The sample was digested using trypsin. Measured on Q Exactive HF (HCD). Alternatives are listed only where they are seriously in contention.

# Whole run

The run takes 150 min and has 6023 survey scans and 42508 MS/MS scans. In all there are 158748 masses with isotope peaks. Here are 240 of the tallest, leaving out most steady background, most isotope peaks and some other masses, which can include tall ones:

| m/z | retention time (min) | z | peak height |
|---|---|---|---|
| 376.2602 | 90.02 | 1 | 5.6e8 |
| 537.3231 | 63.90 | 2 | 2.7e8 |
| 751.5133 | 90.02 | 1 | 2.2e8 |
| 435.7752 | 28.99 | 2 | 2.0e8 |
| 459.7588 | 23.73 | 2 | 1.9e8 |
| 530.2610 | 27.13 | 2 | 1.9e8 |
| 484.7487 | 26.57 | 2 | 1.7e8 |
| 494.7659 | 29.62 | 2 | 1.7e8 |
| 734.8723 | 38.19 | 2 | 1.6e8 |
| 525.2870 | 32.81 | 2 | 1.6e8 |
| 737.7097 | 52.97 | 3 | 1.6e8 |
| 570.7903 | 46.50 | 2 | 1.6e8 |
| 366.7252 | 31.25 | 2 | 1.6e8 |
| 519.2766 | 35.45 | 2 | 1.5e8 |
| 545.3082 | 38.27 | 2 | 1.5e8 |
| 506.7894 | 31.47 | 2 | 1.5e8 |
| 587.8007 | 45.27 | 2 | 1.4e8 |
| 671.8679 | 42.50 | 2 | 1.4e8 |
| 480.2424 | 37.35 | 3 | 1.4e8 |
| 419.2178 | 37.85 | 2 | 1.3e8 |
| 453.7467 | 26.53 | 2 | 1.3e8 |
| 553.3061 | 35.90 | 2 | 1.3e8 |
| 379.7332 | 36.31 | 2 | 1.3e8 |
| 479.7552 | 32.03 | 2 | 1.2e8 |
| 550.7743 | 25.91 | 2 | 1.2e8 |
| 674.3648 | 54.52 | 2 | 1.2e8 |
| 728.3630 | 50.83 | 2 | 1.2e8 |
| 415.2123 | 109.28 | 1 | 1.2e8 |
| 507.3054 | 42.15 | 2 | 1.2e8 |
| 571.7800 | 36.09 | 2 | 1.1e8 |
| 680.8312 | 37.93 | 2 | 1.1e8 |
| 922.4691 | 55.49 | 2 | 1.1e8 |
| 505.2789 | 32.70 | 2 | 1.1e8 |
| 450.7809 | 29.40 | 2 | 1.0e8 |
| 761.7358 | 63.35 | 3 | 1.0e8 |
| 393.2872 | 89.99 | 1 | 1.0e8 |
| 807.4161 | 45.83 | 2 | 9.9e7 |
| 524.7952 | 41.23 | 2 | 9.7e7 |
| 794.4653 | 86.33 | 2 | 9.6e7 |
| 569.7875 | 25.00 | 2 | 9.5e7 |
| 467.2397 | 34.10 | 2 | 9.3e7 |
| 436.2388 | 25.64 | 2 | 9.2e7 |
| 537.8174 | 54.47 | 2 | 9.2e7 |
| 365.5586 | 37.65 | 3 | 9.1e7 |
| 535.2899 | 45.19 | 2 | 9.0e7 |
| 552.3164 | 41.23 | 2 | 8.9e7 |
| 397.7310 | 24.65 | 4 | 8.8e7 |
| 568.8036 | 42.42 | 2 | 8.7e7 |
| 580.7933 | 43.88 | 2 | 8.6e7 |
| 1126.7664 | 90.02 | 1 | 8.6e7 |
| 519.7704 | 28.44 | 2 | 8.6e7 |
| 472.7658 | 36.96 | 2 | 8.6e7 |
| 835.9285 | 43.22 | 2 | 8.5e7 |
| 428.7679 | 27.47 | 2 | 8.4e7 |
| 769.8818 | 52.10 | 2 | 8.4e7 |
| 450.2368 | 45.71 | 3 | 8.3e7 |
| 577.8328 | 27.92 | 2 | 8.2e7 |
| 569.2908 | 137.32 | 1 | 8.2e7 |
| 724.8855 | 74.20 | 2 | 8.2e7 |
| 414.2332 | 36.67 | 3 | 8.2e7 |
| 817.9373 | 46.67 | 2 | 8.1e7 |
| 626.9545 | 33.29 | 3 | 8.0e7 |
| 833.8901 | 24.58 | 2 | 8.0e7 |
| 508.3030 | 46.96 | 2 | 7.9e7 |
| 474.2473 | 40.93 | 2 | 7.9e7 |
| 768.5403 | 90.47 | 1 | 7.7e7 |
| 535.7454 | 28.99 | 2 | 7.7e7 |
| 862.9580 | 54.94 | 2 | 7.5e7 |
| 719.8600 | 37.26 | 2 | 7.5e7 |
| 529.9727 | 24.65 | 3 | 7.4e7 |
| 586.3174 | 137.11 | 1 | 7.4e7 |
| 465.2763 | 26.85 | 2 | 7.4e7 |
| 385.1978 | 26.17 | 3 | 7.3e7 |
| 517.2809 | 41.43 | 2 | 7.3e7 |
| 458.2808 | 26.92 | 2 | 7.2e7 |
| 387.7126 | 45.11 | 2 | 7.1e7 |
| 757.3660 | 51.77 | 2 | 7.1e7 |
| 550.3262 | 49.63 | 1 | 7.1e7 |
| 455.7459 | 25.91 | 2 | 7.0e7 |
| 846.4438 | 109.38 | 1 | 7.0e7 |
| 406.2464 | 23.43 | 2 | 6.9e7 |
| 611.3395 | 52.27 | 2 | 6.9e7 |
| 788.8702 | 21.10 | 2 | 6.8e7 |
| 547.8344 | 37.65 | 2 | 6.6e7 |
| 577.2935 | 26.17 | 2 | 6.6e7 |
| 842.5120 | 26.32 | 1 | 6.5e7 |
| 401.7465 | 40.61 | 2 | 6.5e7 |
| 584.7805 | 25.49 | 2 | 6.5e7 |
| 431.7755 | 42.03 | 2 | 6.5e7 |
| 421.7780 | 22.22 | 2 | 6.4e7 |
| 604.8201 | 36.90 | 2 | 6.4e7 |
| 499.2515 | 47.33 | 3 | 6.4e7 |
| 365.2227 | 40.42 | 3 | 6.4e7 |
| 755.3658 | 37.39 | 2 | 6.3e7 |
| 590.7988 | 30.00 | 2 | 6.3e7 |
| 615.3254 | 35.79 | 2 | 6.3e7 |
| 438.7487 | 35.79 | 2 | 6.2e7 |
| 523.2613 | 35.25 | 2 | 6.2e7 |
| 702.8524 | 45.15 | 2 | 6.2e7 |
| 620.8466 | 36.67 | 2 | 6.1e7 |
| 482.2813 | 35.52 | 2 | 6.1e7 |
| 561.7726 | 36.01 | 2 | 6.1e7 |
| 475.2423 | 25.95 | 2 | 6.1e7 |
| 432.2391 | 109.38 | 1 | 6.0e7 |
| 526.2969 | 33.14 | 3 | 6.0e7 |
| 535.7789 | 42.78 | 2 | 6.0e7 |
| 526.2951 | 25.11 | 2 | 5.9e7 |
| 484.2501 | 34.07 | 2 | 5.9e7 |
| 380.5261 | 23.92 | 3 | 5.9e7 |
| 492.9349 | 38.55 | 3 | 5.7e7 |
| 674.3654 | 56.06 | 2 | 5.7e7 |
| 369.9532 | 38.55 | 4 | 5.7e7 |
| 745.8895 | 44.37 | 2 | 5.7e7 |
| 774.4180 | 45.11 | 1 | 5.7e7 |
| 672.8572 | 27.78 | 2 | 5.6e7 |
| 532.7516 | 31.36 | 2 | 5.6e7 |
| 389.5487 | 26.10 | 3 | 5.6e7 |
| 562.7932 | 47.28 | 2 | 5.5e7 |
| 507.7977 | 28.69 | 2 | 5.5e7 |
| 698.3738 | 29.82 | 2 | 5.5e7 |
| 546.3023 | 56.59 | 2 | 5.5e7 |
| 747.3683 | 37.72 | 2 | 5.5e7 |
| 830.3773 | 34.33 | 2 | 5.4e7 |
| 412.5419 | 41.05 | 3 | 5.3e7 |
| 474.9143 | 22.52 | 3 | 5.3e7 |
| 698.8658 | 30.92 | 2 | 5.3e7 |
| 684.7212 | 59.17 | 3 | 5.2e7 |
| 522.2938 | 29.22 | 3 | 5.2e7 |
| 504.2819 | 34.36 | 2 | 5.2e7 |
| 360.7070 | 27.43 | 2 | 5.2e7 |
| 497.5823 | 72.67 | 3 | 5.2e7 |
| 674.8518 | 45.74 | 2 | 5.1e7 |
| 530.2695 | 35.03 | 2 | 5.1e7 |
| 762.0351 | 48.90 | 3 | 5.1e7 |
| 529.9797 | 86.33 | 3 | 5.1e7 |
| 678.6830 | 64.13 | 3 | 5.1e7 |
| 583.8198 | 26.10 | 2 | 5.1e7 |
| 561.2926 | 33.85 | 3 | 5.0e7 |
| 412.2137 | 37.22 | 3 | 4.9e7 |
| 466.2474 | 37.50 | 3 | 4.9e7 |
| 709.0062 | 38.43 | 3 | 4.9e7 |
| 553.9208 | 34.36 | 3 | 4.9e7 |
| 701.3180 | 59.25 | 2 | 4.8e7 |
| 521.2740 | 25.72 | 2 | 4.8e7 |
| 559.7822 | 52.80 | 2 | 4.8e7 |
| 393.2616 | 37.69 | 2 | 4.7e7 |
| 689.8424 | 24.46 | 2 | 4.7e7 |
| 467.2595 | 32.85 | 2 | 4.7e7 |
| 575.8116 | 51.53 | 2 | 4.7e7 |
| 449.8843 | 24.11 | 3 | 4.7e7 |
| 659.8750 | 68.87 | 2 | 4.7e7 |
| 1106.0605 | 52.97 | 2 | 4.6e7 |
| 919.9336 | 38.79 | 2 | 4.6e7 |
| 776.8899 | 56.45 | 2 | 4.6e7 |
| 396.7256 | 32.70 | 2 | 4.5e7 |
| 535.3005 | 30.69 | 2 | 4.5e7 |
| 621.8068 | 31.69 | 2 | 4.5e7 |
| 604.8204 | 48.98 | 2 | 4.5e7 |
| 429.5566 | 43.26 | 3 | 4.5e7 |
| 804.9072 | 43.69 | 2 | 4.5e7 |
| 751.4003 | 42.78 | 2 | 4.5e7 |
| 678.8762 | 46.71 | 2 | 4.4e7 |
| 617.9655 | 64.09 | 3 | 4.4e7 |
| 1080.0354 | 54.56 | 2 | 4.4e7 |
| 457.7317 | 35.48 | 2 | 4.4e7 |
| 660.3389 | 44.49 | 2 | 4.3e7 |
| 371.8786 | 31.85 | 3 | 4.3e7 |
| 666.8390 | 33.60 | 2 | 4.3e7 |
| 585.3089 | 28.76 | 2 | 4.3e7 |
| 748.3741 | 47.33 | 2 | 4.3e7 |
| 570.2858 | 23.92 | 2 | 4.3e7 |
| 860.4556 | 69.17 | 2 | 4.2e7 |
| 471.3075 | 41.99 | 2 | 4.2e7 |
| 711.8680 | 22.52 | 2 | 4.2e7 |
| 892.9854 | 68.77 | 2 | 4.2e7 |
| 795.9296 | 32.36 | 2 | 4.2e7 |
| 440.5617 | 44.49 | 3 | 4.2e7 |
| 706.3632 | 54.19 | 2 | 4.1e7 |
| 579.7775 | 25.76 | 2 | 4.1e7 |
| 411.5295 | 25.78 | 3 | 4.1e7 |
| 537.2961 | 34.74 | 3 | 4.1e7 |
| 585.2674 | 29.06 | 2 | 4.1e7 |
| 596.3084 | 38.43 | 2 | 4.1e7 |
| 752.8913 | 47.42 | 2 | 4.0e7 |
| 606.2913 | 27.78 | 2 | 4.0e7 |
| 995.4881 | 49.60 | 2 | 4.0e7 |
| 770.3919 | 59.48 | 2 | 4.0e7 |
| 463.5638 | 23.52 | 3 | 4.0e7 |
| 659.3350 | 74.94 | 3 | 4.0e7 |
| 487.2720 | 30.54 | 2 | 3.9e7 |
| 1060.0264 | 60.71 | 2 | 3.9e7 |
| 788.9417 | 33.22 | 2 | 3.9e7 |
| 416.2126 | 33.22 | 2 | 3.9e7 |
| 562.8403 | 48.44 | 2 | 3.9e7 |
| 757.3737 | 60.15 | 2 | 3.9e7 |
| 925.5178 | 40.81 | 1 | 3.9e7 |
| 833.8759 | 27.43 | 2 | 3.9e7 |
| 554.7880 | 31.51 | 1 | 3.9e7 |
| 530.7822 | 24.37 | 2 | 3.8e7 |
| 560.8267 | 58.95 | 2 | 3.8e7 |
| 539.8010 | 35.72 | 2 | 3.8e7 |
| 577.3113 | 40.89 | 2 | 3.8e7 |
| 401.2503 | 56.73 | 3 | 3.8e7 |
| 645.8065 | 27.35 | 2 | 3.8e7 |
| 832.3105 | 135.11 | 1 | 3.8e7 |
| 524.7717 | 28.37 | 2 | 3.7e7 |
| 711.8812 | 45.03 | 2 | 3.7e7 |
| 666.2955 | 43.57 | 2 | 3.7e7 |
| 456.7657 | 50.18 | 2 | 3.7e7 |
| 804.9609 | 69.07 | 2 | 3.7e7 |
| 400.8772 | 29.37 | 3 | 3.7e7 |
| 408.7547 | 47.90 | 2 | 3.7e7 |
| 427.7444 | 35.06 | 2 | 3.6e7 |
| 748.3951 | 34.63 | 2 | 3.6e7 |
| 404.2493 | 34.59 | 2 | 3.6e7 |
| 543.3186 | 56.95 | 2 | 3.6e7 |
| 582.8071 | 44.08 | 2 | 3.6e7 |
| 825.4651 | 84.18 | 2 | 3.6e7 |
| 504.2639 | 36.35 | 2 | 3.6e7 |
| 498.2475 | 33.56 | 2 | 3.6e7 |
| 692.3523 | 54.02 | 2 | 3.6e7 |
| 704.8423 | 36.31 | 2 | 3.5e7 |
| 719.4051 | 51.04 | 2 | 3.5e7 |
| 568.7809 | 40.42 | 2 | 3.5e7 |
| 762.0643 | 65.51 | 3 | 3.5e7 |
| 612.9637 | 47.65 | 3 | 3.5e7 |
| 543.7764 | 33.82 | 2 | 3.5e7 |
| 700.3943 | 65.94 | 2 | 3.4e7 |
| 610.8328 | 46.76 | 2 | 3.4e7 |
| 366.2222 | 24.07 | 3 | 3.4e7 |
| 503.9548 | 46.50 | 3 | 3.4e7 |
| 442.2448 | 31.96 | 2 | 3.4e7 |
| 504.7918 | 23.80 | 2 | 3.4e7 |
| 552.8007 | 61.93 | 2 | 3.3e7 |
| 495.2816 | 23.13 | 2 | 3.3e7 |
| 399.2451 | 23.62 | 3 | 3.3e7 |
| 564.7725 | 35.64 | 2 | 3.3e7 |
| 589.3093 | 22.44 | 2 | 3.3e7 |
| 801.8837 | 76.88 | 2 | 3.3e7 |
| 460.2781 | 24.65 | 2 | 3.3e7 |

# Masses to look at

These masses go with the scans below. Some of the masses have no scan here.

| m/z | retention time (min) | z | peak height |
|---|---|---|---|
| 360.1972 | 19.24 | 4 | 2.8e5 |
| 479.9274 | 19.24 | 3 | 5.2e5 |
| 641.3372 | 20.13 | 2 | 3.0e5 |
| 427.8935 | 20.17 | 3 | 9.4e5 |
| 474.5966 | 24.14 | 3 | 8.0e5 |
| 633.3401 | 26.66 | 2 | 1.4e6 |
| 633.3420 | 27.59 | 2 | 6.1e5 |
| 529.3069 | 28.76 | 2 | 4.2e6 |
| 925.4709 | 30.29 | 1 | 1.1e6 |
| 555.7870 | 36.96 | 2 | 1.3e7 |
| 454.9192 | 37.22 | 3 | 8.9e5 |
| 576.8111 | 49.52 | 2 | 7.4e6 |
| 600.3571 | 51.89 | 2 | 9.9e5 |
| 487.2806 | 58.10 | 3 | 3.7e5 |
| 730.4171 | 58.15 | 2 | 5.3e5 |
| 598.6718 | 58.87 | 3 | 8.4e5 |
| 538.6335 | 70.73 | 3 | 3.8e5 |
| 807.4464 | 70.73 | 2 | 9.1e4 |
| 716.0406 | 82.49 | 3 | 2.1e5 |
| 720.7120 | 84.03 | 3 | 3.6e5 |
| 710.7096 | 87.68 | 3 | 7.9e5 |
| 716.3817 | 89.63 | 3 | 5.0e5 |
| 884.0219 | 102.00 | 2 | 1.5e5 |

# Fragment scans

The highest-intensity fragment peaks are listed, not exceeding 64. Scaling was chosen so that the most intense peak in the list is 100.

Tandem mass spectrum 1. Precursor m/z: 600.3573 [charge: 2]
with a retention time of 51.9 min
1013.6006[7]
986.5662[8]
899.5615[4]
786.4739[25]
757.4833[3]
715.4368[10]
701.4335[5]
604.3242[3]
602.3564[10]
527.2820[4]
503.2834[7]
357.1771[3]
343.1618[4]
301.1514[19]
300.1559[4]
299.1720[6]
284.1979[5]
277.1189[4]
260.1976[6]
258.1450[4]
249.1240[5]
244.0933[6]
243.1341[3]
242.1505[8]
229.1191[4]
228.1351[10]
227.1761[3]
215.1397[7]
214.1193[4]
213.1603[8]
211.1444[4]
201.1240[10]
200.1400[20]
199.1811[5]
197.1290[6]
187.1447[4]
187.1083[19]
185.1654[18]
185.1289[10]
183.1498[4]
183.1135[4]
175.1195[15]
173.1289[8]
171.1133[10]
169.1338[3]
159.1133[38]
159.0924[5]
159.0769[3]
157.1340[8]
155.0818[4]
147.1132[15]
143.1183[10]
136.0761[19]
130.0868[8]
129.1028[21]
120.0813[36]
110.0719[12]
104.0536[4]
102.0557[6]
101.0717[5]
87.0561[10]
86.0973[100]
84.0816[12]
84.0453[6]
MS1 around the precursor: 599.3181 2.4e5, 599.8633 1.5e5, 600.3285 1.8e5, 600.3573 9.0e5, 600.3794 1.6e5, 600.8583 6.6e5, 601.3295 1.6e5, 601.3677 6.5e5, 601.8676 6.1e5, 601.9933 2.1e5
What each peak is:
* 147.1132 = y1
* 260.1976 = y2
* 503.2834 = y4
* 602.3564 = y5
* 715.4368 = y6
* 786.4739 = y7
* 899.5615 = y8
* 1013.6006 = y9
* 187.1083 = b2
* 301.1514 = b3
* 129.1028 = y1-18
* 130.0868 = y1-17
* 159.1133 = a2
* 157.1340 = internal-IA-28
* 185.1289 = internal-IA
* 185.1654 = internal-LV-28
* 200.1400 = internal-NI-28
* 213.1603 = internal-LV
* 214.1193 = internal-VN
* 215.1397 = internal-EL-28
* 228.1351 = internal-NI
* 243.1341 = internal-EL
* 244.0933 = internal-NE
* 284.1979 = internal-ALV
* 299.1720 = internal-NIA
* 343.1618 = internal-VNE
* 357.1771 = internal-NEL
* 84.0453 = imm E-18
* 84.0816 = imm K-17
* 86.0973 = imm L/I
* 87.0561 = imm N
* 102.0557 = imm E
Best match: SVNIALVNELK, probability 0.99

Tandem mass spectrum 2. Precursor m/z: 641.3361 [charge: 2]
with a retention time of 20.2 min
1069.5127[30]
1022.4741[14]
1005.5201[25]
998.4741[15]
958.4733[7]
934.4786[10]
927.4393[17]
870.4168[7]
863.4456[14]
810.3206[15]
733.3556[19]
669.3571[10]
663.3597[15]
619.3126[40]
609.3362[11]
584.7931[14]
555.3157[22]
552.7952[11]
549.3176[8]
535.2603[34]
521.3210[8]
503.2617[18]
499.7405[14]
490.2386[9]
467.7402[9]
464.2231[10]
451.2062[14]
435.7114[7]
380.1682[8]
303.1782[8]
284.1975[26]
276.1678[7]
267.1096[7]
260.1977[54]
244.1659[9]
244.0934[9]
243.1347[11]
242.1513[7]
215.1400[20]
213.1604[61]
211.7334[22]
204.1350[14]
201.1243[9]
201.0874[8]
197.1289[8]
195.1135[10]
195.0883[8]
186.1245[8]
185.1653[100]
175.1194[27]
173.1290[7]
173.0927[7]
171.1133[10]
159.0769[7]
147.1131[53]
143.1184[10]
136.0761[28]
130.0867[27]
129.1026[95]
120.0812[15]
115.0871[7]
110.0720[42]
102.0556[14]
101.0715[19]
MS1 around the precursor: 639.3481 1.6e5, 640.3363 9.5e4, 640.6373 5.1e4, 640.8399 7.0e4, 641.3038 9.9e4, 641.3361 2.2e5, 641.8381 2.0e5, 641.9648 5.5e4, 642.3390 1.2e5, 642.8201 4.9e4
What each peak is:
* 147.1131 = y1
* 260.1977 = y2
* 619.3126 = y5
* 733.3556 = y6
* 870.4168 = y7
* 435.7114 = y7^2+
* 927.4393 = y8
* 464.2231 = y8^2+
* 998.4741 = y9
* 499.7405 = y9^2+
* 1069.5127 = y10
* 535.2603 = y10^2+
* 584.7931 = y11^2+
* 213.1604 = b2
* 284.1975 = b3
* 549.3176 = b6
* 663.3597 = b7
* 1022.4741 = b10
* 129.1026 = y1-18
* 130.0867 = y1-17
* 555.3157 = y5-64
* 669.3571 = y6-64
* 934.4786 = y9-64
* 467.7402 = y9-64^2+
* 1005.5201 = y10-64
* 503.2617 = y10-64^2+
* 552.7952 = y11-64^2+
* 958.4733 = b10-64
* 185.1653 = a2
* 521.3210 = a6
* 609.3362 = precursor-64^2+
* 143.1184 = internal-VA-28
* 171.1133 = internal-VA
* 195.0883 = internal-GH
* 242.1513 = internal-VAA
* 380.1682 = internal-AGHN
* 110.0720 = imm H
Best match: LVAAGHNPM[Oxidation]DIK, probability 0.70; or LVAAGHNPM[Oxidation]DLK, probability 0.25
Leucine and isoleucine cannot be told apart here.

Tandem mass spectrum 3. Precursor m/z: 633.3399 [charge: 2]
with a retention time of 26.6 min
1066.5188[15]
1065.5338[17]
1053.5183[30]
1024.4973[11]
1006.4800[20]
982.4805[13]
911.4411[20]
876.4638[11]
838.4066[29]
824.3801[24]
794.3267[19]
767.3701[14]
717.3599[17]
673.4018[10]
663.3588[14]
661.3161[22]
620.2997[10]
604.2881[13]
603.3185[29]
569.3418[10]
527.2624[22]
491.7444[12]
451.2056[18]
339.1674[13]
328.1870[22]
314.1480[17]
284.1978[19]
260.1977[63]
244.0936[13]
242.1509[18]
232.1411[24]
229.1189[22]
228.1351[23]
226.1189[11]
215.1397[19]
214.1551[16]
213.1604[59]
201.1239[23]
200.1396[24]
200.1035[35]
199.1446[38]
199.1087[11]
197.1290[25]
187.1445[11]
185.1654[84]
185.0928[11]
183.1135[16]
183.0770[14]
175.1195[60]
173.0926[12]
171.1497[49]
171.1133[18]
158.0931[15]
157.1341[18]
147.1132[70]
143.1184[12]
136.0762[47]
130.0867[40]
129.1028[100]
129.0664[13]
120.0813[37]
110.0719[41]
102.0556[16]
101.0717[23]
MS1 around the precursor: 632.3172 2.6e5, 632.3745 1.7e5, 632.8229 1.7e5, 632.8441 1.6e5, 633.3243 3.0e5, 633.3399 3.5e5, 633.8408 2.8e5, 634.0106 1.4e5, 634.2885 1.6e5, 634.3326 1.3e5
What each peak is:
* 147.1132 = y1
* 260.1977 = y2
* 603.3185 = y5
* 717.3599 = y6
* 911.4411 = y8
* 982.4805 = y9
* 491.7444 = y9^2+
* 1053.5183 = y10
* 527.2624 = y10^2+
* 213.1604 = b2
* 284.1978 = b3
* 663.3588 = b7
* 1006.4800 = b10
* 129.1028 = y1-18
* 130.0867 = y1-17
* 185.1654 = a2
* 200.1035 = internal-AAG
* 242.1509 = internal-VAA
* 110.0719 = imm H
Best match: LVAAGHNPMDIK, probability 0.70; or LVAAGHNPMDLK, probability 0.25
Leucine and isoleucine cannot be told apart here.

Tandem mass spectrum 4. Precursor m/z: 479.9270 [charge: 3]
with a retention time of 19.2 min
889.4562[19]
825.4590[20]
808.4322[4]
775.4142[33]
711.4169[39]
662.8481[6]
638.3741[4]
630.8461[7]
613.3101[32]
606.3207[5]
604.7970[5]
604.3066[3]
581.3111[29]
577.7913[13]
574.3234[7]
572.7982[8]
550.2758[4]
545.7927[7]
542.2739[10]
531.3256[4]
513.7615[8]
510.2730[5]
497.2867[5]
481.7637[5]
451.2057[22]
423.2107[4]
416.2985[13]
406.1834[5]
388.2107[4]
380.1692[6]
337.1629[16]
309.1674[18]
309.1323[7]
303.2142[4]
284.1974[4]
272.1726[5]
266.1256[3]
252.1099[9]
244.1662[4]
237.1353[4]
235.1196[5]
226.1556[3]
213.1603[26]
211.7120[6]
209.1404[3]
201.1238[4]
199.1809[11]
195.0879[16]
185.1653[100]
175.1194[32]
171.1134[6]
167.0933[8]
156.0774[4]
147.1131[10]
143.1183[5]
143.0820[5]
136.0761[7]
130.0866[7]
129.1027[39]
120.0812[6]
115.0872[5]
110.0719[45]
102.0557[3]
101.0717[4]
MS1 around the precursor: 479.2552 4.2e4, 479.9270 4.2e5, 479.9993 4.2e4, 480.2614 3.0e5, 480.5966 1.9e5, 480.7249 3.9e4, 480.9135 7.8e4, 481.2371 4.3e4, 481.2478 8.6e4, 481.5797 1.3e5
What each peak is:
* 175.1194 = y1
* 303.2142 = y2
* 416.2985 = y3
* 531.3256 = y4
* 775.4142 = y6
* 388.2107 = y6^2+
* 889.4562 = y7
* 513.7615 = y8^2+
* 542.2739 = y9^2+
* 577.7913 = y10^2+
* 613.3101 = y11^2+
* 662.8481 = y12^2+
* 213.1603 = b2
* 284.1974 = b3
* 711.4169 = y6-64
* 825.4590 = y7-64
* 481.7637 = y8-64^2+
* 510.2730 = y9-64^2+
* 545.7927 = y10-64^2+
* 581.3111 = y11-64^2+
* 604.3066 = y11-18^2+
* 604.7970 = y11-17^2+
* 630.8461 = y12-64^2+
* 185.1653 = a2
* 115.0872 = internal-AA-28
* 143.0820 = internal-AA
* 143.1183 = internal-VA-28
* 167.0933 = internal-GH-28
* 171.1134 = internal-VA
* 195.0879 = internal-GH
* 252.1099 = internal-HN
* 266.1256 = internal-AGH
* 309.1323 = internal-GHN
* 337.1629 = internal-AAGH
* 380.1692 = internal-AGHN
* 406.1834 = internal-GHNP
* 110.0719 = imm H
Best match: LVAAGHNPM[Oxidation]DIKR, probability 0.70; or LVAAGHNPM[Oxidation]DLKR, probability 0.25
Leucine and isoleucine cannot be told apart here.

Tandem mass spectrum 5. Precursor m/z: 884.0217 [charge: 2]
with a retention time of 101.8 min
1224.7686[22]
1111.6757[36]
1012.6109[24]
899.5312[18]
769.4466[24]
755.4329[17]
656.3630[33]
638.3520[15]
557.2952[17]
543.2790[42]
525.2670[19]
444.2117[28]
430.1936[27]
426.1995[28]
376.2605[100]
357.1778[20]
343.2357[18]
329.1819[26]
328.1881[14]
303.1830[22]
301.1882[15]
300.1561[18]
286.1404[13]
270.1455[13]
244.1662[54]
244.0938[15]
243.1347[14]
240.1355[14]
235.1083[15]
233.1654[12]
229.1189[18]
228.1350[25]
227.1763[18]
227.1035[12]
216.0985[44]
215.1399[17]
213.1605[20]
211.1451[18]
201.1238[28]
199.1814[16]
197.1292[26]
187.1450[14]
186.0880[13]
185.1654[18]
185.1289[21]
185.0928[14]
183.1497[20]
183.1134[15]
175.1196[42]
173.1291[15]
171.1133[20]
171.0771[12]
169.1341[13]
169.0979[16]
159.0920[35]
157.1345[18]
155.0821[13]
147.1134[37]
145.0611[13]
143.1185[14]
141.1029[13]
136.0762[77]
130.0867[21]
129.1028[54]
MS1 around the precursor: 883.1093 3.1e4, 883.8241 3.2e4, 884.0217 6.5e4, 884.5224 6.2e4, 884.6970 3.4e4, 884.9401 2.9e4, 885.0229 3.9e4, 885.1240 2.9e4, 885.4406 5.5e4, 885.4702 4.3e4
What each peak is: nothing assigned
Best match: unknown

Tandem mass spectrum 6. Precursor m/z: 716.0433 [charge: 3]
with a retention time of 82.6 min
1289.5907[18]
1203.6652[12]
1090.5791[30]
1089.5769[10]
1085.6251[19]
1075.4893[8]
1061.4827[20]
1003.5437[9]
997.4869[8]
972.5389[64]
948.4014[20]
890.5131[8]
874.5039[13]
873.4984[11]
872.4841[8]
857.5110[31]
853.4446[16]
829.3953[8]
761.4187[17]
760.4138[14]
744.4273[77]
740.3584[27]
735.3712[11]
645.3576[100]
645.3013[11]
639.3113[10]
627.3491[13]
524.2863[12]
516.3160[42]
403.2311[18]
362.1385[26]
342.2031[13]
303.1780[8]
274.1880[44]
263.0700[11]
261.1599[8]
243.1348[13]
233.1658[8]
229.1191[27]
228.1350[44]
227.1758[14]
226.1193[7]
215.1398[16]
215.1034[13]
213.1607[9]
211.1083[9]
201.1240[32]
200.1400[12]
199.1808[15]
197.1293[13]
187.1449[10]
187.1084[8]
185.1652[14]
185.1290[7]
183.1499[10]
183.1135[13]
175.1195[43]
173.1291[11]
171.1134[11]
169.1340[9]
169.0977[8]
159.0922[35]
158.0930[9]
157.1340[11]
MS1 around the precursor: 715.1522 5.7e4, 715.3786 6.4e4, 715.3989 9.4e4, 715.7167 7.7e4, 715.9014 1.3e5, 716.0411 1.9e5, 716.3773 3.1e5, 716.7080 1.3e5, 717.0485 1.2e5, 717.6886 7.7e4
What each peak is:
* 175.1195 = y1
* 274.1880 = y2
* 403.2311 = y3
* 516.3160 = y4
* 645.3576 = y5
* 744.4273 = y6
* 857.5110 = y7
* 972.5389 = y8
* 1085.6251 = y9
* 215.1034 = b2
* 362.1385 = b3
* 948.4014 = b8
* 1061.4827 = b9
* 1289.5907 = b11
* 645.3013 = b11^2+
* 158.0930 = y1-17
* 627.3491 = y5-18
* 997.4869 = b9-64
* 187.1084 = a2
* 185.1652 = internal-LV-28
* 199.1808 = internal-LL-28
* 201.1240 = internal-LD-28
* 213.1607 = internal-LV
* 215.1398 = internal-EL-28
* 227.1758 = internal-LL
* 229.1191 = internal-LD
* 243.1348 = internal-EL
* 263.0700 = internal-DM[Oxidation]
* 342.2031 = internal-LLD
Best match: VDM[Oxidation]VDDKELLDLVELEVR, probability 0.99

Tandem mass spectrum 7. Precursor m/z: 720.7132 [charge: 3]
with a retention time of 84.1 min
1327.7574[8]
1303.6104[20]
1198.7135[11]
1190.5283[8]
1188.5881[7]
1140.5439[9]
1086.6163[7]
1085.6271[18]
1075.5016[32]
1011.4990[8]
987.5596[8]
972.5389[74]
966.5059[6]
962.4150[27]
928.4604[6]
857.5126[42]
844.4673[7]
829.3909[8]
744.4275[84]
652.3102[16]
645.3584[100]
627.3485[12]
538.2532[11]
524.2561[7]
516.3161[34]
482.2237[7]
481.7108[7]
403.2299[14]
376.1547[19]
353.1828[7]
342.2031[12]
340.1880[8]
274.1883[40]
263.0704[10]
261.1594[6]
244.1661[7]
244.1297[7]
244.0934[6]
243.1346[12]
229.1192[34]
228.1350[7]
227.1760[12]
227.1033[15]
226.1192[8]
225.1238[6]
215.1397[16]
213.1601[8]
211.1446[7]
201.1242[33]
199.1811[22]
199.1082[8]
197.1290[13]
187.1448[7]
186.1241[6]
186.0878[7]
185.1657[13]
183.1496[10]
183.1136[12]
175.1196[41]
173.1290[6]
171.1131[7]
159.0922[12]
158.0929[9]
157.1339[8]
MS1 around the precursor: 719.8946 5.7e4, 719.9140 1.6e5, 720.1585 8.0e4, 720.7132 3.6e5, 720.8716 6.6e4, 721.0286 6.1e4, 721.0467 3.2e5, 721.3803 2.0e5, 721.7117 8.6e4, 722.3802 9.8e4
What each peak is: nothing assigned
Best match: unidentified

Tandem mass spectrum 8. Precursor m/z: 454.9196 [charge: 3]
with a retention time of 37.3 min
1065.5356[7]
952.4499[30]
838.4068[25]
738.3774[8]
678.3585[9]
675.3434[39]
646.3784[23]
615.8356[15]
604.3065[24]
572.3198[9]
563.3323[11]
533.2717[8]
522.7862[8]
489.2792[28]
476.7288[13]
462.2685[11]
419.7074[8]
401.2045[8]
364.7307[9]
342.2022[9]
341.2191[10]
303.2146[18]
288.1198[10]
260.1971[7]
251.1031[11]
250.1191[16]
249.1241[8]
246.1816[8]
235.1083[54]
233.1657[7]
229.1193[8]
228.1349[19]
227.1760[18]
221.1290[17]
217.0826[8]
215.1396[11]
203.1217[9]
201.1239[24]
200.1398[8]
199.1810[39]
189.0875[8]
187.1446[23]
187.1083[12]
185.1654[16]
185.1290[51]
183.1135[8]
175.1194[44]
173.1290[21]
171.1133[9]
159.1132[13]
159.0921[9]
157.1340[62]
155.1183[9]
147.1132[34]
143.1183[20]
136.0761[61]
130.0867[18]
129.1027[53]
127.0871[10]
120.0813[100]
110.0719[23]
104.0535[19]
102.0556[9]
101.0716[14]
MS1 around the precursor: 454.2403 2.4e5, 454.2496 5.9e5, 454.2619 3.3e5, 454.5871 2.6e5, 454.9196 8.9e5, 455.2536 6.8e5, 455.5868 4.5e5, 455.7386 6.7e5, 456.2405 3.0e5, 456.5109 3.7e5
What each peak is:
* 175.1194 = y1
* 303.2146 = y2
* 489.2792 = y4
* 604.3065 = y5
* 675.3434 = y6
* 838.4068 = y7
* 419.7074 = y7^2+
* 952.4499 = y8
* 476.7288 = y8^2+
* 1065.5356 = y9
* 533.2717 = y9^2+
* 185.1290 = b2
* 157.1340 = a2
* 341.2191 = internal-LLN
* 102.0556 = imm E
* 136.0761 = imm Y
Best match: IALLNYADGEKR, probability 0.99

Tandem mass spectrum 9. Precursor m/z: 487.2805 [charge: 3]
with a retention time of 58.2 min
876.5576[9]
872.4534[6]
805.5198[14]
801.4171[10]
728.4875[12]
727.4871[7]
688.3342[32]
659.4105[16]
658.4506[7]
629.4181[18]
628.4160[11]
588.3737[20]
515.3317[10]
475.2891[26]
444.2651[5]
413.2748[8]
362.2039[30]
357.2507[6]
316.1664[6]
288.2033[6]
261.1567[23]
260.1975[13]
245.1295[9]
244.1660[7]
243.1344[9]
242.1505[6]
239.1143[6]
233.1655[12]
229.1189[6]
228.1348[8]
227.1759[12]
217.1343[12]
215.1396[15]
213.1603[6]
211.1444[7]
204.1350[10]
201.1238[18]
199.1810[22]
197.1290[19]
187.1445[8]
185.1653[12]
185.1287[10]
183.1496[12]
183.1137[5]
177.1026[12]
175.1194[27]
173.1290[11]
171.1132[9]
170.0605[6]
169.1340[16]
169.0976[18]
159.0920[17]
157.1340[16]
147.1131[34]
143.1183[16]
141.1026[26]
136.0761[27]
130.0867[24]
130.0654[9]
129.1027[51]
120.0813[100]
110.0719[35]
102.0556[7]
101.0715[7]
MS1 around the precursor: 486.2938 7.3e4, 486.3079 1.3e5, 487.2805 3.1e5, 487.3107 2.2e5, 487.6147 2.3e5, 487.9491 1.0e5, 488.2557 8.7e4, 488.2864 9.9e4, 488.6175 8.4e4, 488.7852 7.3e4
What each peak is:
* 147.1131 = y1
* 204.1350 = y2
* 261.1567 = y3
* 362.2039 = y4
* 475.2891 = y5
* 588.3737 = y6
* 659.4105 = y7
* 444.2651 = b4
* 688.3342 = b6
* 801.4171 = b7
* 872.4534 = b8
* 129.1027 = y1-18
* 130.0867 = y1-17
* 183.1137 = b2-17
* 102.0556 = imm E
Best match: KAMLEDIAILTGGK, probability 0.99

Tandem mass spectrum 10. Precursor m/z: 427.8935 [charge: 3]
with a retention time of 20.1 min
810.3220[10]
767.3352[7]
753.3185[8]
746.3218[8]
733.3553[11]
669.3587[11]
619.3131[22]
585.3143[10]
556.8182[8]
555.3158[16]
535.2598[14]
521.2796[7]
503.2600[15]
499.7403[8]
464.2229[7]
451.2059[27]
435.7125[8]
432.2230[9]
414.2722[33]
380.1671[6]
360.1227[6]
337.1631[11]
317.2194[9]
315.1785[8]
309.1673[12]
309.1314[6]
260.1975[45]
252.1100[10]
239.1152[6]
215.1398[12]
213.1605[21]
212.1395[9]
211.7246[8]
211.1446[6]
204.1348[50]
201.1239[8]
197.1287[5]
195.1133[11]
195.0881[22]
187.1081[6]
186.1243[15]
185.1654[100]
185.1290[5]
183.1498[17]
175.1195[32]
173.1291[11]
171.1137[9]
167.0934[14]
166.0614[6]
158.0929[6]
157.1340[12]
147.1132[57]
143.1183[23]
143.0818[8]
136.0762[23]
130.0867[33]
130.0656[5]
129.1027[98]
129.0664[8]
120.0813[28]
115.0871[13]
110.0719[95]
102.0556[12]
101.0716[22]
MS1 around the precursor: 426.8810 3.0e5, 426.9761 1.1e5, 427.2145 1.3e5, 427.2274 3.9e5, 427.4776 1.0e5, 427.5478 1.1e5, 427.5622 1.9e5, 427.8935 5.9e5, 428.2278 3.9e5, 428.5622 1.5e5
What each peak is:
* 147.1132 = y1
* 260.1975 = y2
* 619.3131 = y5
* 733.3553 = y6
* 435.7125 = y7^2+
* 464.2229 = y8^2+
* 499.7403 = y9^2+
* 535.2598 = y10^2+
* 213.1605 = b2
* 129.1027 = y1-18
* 130.0867 = y1-17
* 555.3158 = y5-64
* 669.3587 = y6-64
* 432.2230 = y8-64^2+
* 503.2600 = y10-64^2+
* 185.1654 = a2
* 309.1314 = internal-GHN
* 337.1631 = internal-AAGH
* 360.1227 = internal-PM[Oxidation]D
* 380.1671 = internal-AGHN
* 110.0719 = imm H
Best match: LVAAGHNPM[Oxidation]DIK, probability 0.70; or LVAAGHNPM[Oxidation]DLK, probability 0.25
Leucine and isoleucine cannot be told apart here.

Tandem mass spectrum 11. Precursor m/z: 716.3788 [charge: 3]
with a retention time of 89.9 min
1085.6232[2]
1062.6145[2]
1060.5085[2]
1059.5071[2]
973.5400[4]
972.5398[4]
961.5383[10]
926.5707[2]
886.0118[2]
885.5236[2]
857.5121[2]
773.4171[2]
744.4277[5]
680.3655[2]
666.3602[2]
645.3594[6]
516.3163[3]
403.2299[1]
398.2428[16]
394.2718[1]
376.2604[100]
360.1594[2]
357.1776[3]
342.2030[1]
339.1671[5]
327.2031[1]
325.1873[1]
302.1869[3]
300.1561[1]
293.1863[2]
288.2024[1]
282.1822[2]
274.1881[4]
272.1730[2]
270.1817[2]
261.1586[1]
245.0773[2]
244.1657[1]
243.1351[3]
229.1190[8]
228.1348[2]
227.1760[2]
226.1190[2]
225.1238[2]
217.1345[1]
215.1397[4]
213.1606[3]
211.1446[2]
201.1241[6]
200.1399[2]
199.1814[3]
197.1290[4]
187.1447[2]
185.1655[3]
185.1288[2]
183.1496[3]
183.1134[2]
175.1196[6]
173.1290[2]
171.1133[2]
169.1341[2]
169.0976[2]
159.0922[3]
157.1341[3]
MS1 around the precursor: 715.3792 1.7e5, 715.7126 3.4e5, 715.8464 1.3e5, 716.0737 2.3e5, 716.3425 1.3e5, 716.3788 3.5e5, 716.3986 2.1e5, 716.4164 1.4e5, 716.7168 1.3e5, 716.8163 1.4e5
What each peak is:
* 175.1196 = y1
* 274.1881 = y2
* 403.2299 = y3
* 516.3163 = y4
* 645.3594 = y5
* 744.4277 = y6
* 857.5121 = y7
* 972.5398 = y8
* 1085.6232 = y9
* 973.5400 = y8 iso1
Best match: VDM[Oxidation]VDDKELLDLVELEVR via the M+1 peak, probability 0.90

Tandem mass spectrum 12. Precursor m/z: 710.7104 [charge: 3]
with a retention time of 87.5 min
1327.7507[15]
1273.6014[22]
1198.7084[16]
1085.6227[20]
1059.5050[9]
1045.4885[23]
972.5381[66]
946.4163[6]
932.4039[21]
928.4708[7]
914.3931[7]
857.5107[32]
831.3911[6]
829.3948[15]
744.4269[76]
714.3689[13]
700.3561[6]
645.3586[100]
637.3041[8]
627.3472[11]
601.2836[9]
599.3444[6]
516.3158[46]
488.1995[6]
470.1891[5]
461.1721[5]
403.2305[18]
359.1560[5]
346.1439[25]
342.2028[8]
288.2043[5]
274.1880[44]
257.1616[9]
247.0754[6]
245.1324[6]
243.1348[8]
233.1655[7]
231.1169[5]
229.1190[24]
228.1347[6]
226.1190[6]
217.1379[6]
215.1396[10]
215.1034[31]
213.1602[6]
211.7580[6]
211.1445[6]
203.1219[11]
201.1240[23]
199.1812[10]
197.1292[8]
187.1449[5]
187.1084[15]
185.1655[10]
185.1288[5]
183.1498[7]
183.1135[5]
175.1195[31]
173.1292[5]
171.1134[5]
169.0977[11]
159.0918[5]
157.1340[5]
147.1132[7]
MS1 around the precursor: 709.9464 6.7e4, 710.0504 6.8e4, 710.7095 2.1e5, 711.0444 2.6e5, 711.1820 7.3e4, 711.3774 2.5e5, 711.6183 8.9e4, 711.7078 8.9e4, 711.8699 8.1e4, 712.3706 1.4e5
Compared with scan 6, the neutral mass is about 16.00 Da lighter. Shared peaks include that scan's y2, y3, y4, y5, y6, y7, y8 and y9. Shifted by that mass, divided by the ion's charge: that scan's b3 to 346.1439, b8 to 932.4039, b9 to 1045.4885, b11 to 1273.6014, b11^2+ to 637.3041.
What each peak is:
* 175.1195 = y1
* 274.1880 = y2
* 403.2305 = y3
* 516.3158 = y4
* 645.3586 = y5
* 744.4269 = y6
* 857.5107 = y7
* 972.5381 = y8
* 1085.6227 = y9
* 1198.7084 = y10
* 1327.7507 = y11
* 215.1034 = b2
* 346.1439 = b3
* 932.4039 = b8
* 1045.4885 = b9
* 1273.6014 = b11
* 637.3041 = b11^2+
* 257.1616 = y2-17
* 627.3472 = y5-18
* 914.3931 = b8-18
* 187.1084 = a2
* 185.1655 = internal-LV-28
* 201.1240 = internal-LD-28
* 203.1219 = internal-MV-28
* 213.1602 = internal-LV
* 215.1396 = internal-EL-28
* 229.1190 = internal-LD
* 231.1169 = internal-MV
* 243.1348 = internal-EL
* 247.0754 = internal-DM
* 342.2028 = internal-LLD
* 359.1560 = internal-DDK
* 461.1721 = internal-DMVD
* 488.1995 = internal-DDKE
Best match: VDMVDDKELLDLVELEVR, probability 0.99

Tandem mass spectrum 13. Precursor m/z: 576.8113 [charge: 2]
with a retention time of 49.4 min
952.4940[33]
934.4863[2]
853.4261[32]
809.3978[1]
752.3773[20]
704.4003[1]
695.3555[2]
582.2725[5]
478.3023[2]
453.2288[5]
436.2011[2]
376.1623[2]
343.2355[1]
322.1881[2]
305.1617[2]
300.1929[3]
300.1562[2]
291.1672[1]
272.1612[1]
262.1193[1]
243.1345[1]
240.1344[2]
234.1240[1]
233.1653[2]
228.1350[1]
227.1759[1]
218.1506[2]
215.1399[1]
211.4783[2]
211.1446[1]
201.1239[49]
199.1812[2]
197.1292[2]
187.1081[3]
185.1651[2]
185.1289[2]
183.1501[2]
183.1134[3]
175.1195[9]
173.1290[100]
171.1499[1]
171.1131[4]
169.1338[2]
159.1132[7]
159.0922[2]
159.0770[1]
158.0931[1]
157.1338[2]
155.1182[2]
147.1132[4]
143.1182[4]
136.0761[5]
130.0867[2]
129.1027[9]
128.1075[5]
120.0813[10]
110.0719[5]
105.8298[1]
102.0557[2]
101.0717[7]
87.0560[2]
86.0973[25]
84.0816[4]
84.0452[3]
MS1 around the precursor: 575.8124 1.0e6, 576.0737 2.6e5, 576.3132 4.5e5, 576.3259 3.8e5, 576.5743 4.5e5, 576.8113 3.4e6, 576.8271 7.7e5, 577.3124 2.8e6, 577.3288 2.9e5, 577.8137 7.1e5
What each peak is:
* 175.1195 = y1
* 322.1881 = y2
* 453.2288 = y3
* 695.3555 = y5
* 752.3773 = y6
* 853.4261 = y7
* 952.4940 = y8
* 201.1239 = b2
* 300.1929 = b3
* 158.0931 = y1-17
* 305.1617 = y2-17
* 436.2011 = y3-17
* 934.4863 = y8-18
* 183.1134 = b2-18
* 173.1290 = a2
* 159.0770 = internal-TG
* 215.1399 = internal-VE[Methyl]-28
* 243.1345 = internal-VE[Methyl]
* 300.1562 = internal-GVE[Methyl]
* 120.0813 = imm F
Best match: TVVTGVE[Methyl]MFR, probability 0.35; or anything else, probability 0.65

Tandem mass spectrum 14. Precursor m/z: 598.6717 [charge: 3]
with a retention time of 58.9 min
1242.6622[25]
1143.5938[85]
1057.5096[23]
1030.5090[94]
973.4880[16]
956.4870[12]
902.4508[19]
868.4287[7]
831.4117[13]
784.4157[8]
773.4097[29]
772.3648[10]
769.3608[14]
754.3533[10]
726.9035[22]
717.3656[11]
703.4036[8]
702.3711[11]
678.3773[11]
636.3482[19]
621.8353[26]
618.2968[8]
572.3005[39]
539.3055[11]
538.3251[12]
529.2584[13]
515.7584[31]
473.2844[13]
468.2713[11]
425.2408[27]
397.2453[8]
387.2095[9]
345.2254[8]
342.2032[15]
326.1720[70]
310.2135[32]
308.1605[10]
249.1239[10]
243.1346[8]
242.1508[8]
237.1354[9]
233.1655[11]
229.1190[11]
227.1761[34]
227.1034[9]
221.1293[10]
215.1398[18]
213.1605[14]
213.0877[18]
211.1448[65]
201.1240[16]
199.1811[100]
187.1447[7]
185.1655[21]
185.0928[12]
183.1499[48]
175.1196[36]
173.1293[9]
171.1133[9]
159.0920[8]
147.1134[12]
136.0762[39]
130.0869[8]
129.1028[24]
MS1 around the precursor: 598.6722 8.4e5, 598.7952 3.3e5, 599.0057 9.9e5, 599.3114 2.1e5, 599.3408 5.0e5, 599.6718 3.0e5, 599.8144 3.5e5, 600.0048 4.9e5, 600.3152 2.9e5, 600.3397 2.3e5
What each peak is: nothing assigned
Best match: unidentified

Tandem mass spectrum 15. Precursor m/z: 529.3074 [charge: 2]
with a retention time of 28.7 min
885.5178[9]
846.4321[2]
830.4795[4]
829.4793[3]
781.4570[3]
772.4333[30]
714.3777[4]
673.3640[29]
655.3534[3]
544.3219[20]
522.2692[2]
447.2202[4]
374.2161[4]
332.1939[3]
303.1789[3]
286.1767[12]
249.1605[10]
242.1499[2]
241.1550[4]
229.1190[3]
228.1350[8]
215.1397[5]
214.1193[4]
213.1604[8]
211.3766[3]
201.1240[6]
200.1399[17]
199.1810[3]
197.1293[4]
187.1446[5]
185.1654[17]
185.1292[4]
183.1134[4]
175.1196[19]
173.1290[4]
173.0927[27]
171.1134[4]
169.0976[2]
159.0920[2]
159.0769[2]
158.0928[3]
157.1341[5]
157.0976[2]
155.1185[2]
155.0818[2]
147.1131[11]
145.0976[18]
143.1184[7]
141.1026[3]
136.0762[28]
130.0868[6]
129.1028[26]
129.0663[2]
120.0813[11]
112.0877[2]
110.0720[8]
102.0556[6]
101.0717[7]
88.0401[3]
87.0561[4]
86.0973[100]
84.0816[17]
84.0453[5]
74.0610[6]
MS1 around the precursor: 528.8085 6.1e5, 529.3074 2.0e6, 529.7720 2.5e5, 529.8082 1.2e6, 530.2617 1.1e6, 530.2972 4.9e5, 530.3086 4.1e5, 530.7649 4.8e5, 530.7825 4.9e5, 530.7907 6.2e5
What each peak is:
* 175.1196 = y1
* 303.1789 = y2
* 374.2161 = y3
* 544.3219 = y5
* 673.3640 = y6
* 772.4333 = y7
* 885.5178 = y8
* 173.0927 = b2
* 286.1767 = b3
* 158.0928 = y1-17
* 655.3534 = y6-18
* 155.0818 = b2-18
* 74.0610 = a1
* 145.0976 = a2
* 143.1184 = internal-GL-28
* 157.1341 = internal-AI-28
* 171.1134 = internal-GL
* 185.1292 = internal-AI
* 185.1654 = internal-IV-28
* 201.1240 = internal-VE-28
* 213.1604 = internal-IV
* 229.1190 = internal-VE
* 242.1499 = internal-GLA
* 84.0453 = imm E-18
* 86.0973 = imm L/I
* 101.0717 = imm Q
* 102.0556 = imm E
* 112.0877 = imm R-17
Best match: TAIVEGLAQR, probability 0.99

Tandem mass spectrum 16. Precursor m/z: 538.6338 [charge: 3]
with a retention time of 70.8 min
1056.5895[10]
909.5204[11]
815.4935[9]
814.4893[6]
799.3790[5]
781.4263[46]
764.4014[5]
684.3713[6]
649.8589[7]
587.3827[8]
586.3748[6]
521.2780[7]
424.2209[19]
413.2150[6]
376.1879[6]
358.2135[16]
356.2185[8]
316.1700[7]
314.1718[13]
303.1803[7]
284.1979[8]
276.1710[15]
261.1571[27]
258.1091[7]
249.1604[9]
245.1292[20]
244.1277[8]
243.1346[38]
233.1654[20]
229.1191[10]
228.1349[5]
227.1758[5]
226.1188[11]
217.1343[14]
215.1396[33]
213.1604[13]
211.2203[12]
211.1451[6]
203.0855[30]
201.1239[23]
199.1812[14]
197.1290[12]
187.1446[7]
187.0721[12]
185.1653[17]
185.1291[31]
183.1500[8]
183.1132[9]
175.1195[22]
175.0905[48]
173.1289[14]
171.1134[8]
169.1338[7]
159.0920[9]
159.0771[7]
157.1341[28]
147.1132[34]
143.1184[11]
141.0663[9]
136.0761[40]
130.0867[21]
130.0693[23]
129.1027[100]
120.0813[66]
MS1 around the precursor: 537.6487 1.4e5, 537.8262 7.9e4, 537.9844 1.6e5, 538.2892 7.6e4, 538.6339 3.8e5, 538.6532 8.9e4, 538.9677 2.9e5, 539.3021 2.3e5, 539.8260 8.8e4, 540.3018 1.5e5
What each peak is:
* 147.1132 = y1
* 261.1571 = y2
* 424.2209 = y3
* 684.3713 = y5
* 781.4263 = y6
* 909.5204 = y7
* 1056.5895 = y8
* 649.8589 = y10^2+
* 203.0855 = b2
* 316.1700 = b3
* 129.1027 = y1-18
* 130.0867 = y1-17
* 244.1277 = y2-17
* 764.4014 = y6-17
* 175.0905 = a2
* 314.1718 = internal-ALE
* 356.2185 = internal-LEL
* 358.2135 = internal-PFI
* 521.2780 = internal-PFIY
* 120.0813 = imm F
* 136.0761 = imm Y
Best match: MALELFKPFIYNK, probability 0.99

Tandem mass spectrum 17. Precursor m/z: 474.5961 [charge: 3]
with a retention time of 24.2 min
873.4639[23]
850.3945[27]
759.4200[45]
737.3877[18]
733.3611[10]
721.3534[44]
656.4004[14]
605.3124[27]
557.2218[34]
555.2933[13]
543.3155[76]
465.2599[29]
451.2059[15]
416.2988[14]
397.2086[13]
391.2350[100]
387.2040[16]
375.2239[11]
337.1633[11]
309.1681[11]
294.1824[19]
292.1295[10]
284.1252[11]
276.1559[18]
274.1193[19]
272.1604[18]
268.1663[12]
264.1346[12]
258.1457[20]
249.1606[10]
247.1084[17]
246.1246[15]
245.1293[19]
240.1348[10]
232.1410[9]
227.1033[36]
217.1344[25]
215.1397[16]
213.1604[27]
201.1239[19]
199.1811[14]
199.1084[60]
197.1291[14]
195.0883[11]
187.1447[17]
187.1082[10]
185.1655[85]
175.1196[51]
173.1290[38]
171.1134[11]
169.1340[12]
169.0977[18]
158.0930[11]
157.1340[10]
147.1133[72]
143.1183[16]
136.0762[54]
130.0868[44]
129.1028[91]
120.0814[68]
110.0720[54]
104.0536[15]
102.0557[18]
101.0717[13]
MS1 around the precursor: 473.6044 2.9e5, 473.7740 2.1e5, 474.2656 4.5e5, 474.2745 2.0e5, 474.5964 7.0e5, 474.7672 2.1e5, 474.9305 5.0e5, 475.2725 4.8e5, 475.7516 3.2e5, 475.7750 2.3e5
What each peak is:
* 175.1196 = y1
* 416.2988 = y3
* 759.4200 = y6
* 873.4639 = y7
* 605.3124 = y11^2+
* 213.1604 = b2
* 158.0930 = y1-17
* 185.1655 = a2
* 337.1633 = internal-AAGH
* 104.0536 = imm M
* 110.0720 = imm H
Best match: LVAAGHNPMDIKR, probability 0.65; or LVAAGHNPMDLKR, probability 0.25
Leucine and isoleucine cannot be told apart here.

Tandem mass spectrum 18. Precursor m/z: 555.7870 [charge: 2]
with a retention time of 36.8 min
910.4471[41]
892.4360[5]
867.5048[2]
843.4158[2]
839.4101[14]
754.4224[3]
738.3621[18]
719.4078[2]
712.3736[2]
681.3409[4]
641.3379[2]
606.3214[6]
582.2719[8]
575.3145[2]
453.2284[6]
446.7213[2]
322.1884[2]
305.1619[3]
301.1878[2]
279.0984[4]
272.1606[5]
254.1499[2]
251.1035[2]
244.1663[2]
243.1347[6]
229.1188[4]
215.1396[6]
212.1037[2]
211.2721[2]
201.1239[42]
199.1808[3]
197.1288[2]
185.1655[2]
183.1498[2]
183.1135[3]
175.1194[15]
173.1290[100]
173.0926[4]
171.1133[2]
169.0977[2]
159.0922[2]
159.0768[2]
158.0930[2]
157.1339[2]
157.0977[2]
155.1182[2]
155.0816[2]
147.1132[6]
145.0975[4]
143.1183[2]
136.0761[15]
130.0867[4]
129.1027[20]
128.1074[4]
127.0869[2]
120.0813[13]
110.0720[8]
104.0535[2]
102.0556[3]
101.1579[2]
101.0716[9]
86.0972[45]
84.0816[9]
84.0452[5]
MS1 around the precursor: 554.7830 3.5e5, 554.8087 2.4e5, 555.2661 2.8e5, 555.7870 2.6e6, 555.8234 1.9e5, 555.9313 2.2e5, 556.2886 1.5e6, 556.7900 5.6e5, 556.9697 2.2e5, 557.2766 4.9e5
What each peak is:
* 175.1194 = y1
* 322.1884 = y2
* 453.2284 = y3
* 582.2719 = y4
* 681.3409 = y5
* 738.3621 = y6
* 839.4101 = y7
* 910.4471 = y8
* 201.1239 = b2
* 272.1606 = b3
* 158.0930 = y1-17
* 305.1619 = y2-17
* 892.4360 = y8-18
* 446.7213 = y8-18^2+
* 183.1135 = b2-18
* 254.1499 = b3-18
* 173.1290 = a2
* 244.1663 = a3
* 129.1027 = internal-GV-28
* 143.1183 = internal-VA-28
* 145.0975 = internal-AT-28
* 155.0816 = internal-AT-18
* 157.0977 = internal-GV
* 159.0768 = internal-TG
* 171.1133 = internal-VA
* 173.0926 = internal-AT
* 229.1188 = internal-VE
* 84.0452 = imm E-18
* 102.0556 = imm E
* 104.0535 = imm M
* 120.0813 = imm F
Best match: TVATGVEMFR, probability 0.75; or anything else, probability 0.25

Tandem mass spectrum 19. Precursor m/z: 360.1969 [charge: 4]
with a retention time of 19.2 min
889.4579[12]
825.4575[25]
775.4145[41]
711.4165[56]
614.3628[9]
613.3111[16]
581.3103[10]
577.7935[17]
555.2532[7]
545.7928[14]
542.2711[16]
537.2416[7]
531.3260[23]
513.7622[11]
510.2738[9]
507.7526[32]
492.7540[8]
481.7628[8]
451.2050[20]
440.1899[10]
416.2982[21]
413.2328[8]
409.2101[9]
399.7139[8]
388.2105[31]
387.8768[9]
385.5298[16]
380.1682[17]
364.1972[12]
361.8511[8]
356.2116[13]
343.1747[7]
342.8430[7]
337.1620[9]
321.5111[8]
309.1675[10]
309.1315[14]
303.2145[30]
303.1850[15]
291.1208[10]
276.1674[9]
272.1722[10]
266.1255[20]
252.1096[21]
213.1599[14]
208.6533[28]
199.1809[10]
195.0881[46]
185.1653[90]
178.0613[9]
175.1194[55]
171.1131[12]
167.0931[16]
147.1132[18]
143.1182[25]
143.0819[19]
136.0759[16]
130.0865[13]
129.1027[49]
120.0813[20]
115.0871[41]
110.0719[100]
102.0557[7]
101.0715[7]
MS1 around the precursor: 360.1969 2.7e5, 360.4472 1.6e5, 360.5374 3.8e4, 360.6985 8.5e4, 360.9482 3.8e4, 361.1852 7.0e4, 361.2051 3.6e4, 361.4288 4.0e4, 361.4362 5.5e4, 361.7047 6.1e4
What each peak is:
* 175.1194 = y1
* 303.2145 = y2
* 416.2982 = y3
* 208.6533 = y3^2+
* 531.3260 = y4
* 775.4145 = y6
* 388.2105 = y6^2+
* 889.4579 = y7
* 513.7622 = y8^2+
* 342.8430 = y8^3+
* 542.2711 = y9^2+
* 361.8511 = y9^3+
* 577.7935 = y10^2+
* 385.5298 = y10^3+
* 613.3111 = y11^2+
* 409.2101 = y11^3+
* 213.1599 = b2
* 614.3628 = y5-64
* 711.4165 = y6-64
* 356.2116 = y6-64^2+
* 825.4575 = y7-64
* 481.7628 = y8-64^2+
* 510.2738 = y9-64^2+
* 545.7928 = y10-64^2+
* 581.3103 = y11-64^2+
* 185.1653 = a2
* 115.0871 = internal-AA-28
* 143.0819 = internal-AA
* 143.1182 = internal-VA-28
* 167.0931 = internal-GH-28
* 171.1131 = internal-VA
* 195.0881 = internal-GH
* 252.1096 = internal-HN
* 266.1255 = internal-AGH
* 309.1315 = internal-GHN
* 337.1620 = internal-AAGH
* 380.1682 = internal-AGHN
* 110.0719 = imm H
* 343.1747 = y8^3+ iso1
Best match: LVAAGHNPM[Oxidation]DIKR, probability 0.70; or LVAAGHNPM[Oxidation]DLKR, probability 0.25
Leucine and isoleucine cannot be told apart here.

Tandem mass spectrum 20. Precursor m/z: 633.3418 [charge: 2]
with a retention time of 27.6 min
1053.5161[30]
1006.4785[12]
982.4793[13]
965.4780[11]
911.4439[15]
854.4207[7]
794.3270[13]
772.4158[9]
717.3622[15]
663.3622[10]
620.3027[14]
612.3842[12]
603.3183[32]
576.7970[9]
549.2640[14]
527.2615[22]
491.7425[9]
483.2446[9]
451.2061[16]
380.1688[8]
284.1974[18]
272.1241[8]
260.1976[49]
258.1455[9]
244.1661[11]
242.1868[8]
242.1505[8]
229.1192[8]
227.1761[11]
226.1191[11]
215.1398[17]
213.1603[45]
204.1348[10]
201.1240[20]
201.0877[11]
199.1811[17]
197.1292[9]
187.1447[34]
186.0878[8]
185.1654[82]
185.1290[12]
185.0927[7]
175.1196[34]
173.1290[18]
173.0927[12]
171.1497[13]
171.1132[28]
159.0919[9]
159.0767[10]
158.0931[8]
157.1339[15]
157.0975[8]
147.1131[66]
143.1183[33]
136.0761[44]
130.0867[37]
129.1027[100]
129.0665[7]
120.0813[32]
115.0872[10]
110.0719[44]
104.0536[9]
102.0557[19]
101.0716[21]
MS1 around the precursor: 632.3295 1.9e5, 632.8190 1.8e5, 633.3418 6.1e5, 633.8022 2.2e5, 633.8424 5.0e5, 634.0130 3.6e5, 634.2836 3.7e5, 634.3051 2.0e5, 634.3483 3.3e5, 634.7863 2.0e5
What each peak is:
* 147.1131 = y1
* 260.1976 = y2
* 603.3183 = y5
* 717.3622 = y6
* 854.4207 = y7
* 911.4439 = y8
* 982.4793 = y9
* 491.7425 = y9^2+
* 1053.5161 = y10
* 527.2615 = y10^2+
* 576.7970 = y11^2+
* 213.1603 = b2
* 284.1974 = b3
* 663.3622 = b7
* 1006.4785 = b10
* 129.1027 = y1-18
* 130.0867 = y1-17
* 242.1868 = y2-18
* 185.1654 = a2
* 101.0716 = internal-AG-28
* 129.0665 = internal-AG
* 143.1183 = internal-VA-28
* 171.1132 = internal-VA
* 201.1240 = internal-DI-28
* 229.1192 = internal-DI
* 242.1505 = internal-VAA
* 380.1688 = internal-AGHN
* 104.0536 = imm M
* 110.0719 = imm H
Best match: LVAAGHNPMDIK, probability 0.70; or LVAAGHNPMDLK, probability 0.25
Leucine and isoleucine cannot be told apart here.

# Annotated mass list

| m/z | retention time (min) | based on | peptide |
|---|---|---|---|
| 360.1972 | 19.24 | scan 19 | LVAAGHNPM[Oxidation]DIKR (I or L uncertain) |
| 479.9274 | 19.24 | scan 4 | LVAAGHNPM[Oxidation]DIKR (I or L uncertain) |
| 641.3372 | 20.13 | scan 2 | LVAAGHNPM[Oxidation]DIK (I or L uncertain) |
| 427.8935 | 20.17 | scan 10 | LVAAGHNPM[Oxidation]DIK (I or L uncertain) |
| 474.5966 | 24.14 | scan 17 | LVAAGHNPMDIKR (I or L uncertain) |
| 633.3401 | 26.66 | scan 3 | LVAAGHNPMDIK (I or L uncertain) |
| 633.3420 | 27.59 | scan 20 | LVAAGHNPMDIK (I or L uncertain) |
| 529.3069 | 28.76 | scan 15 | TAIVEGLAQR |
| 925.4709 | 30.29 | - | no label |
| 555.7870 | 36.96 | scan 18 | TVATGVEMFR (uncertain) |
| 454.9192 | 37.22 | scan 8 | IALLNYADGEKR |
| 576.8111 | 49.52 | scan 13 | TVVTGVE[Methyl]MFR (only a guess) |
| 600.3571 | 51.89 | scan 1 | SVNIALVNELK |
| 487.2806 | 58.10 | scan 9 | KAMLEDIAILTGGK |
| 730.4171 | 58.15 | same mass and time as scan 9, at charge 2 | KAMLEDIAILTGGK |
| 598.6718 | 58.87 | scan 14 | no label |
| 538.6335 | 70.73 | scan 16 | MALELFKPFIYNK |
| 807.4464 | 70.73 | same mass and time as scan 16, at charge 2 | MALELFKPFIYNK |
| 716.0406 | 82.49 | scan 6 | VDM[Oxidation]VDDKELLDLVELEVR |
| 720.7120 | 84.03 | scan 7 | no label |
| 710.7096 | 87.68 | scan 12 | VDMVDDKELLDLVELEVR |
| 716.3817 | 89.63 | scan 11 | VDM[Oxidation]VDDKELLDLVELEVR via the M+1 peak |
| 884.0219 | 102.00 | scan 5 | no label |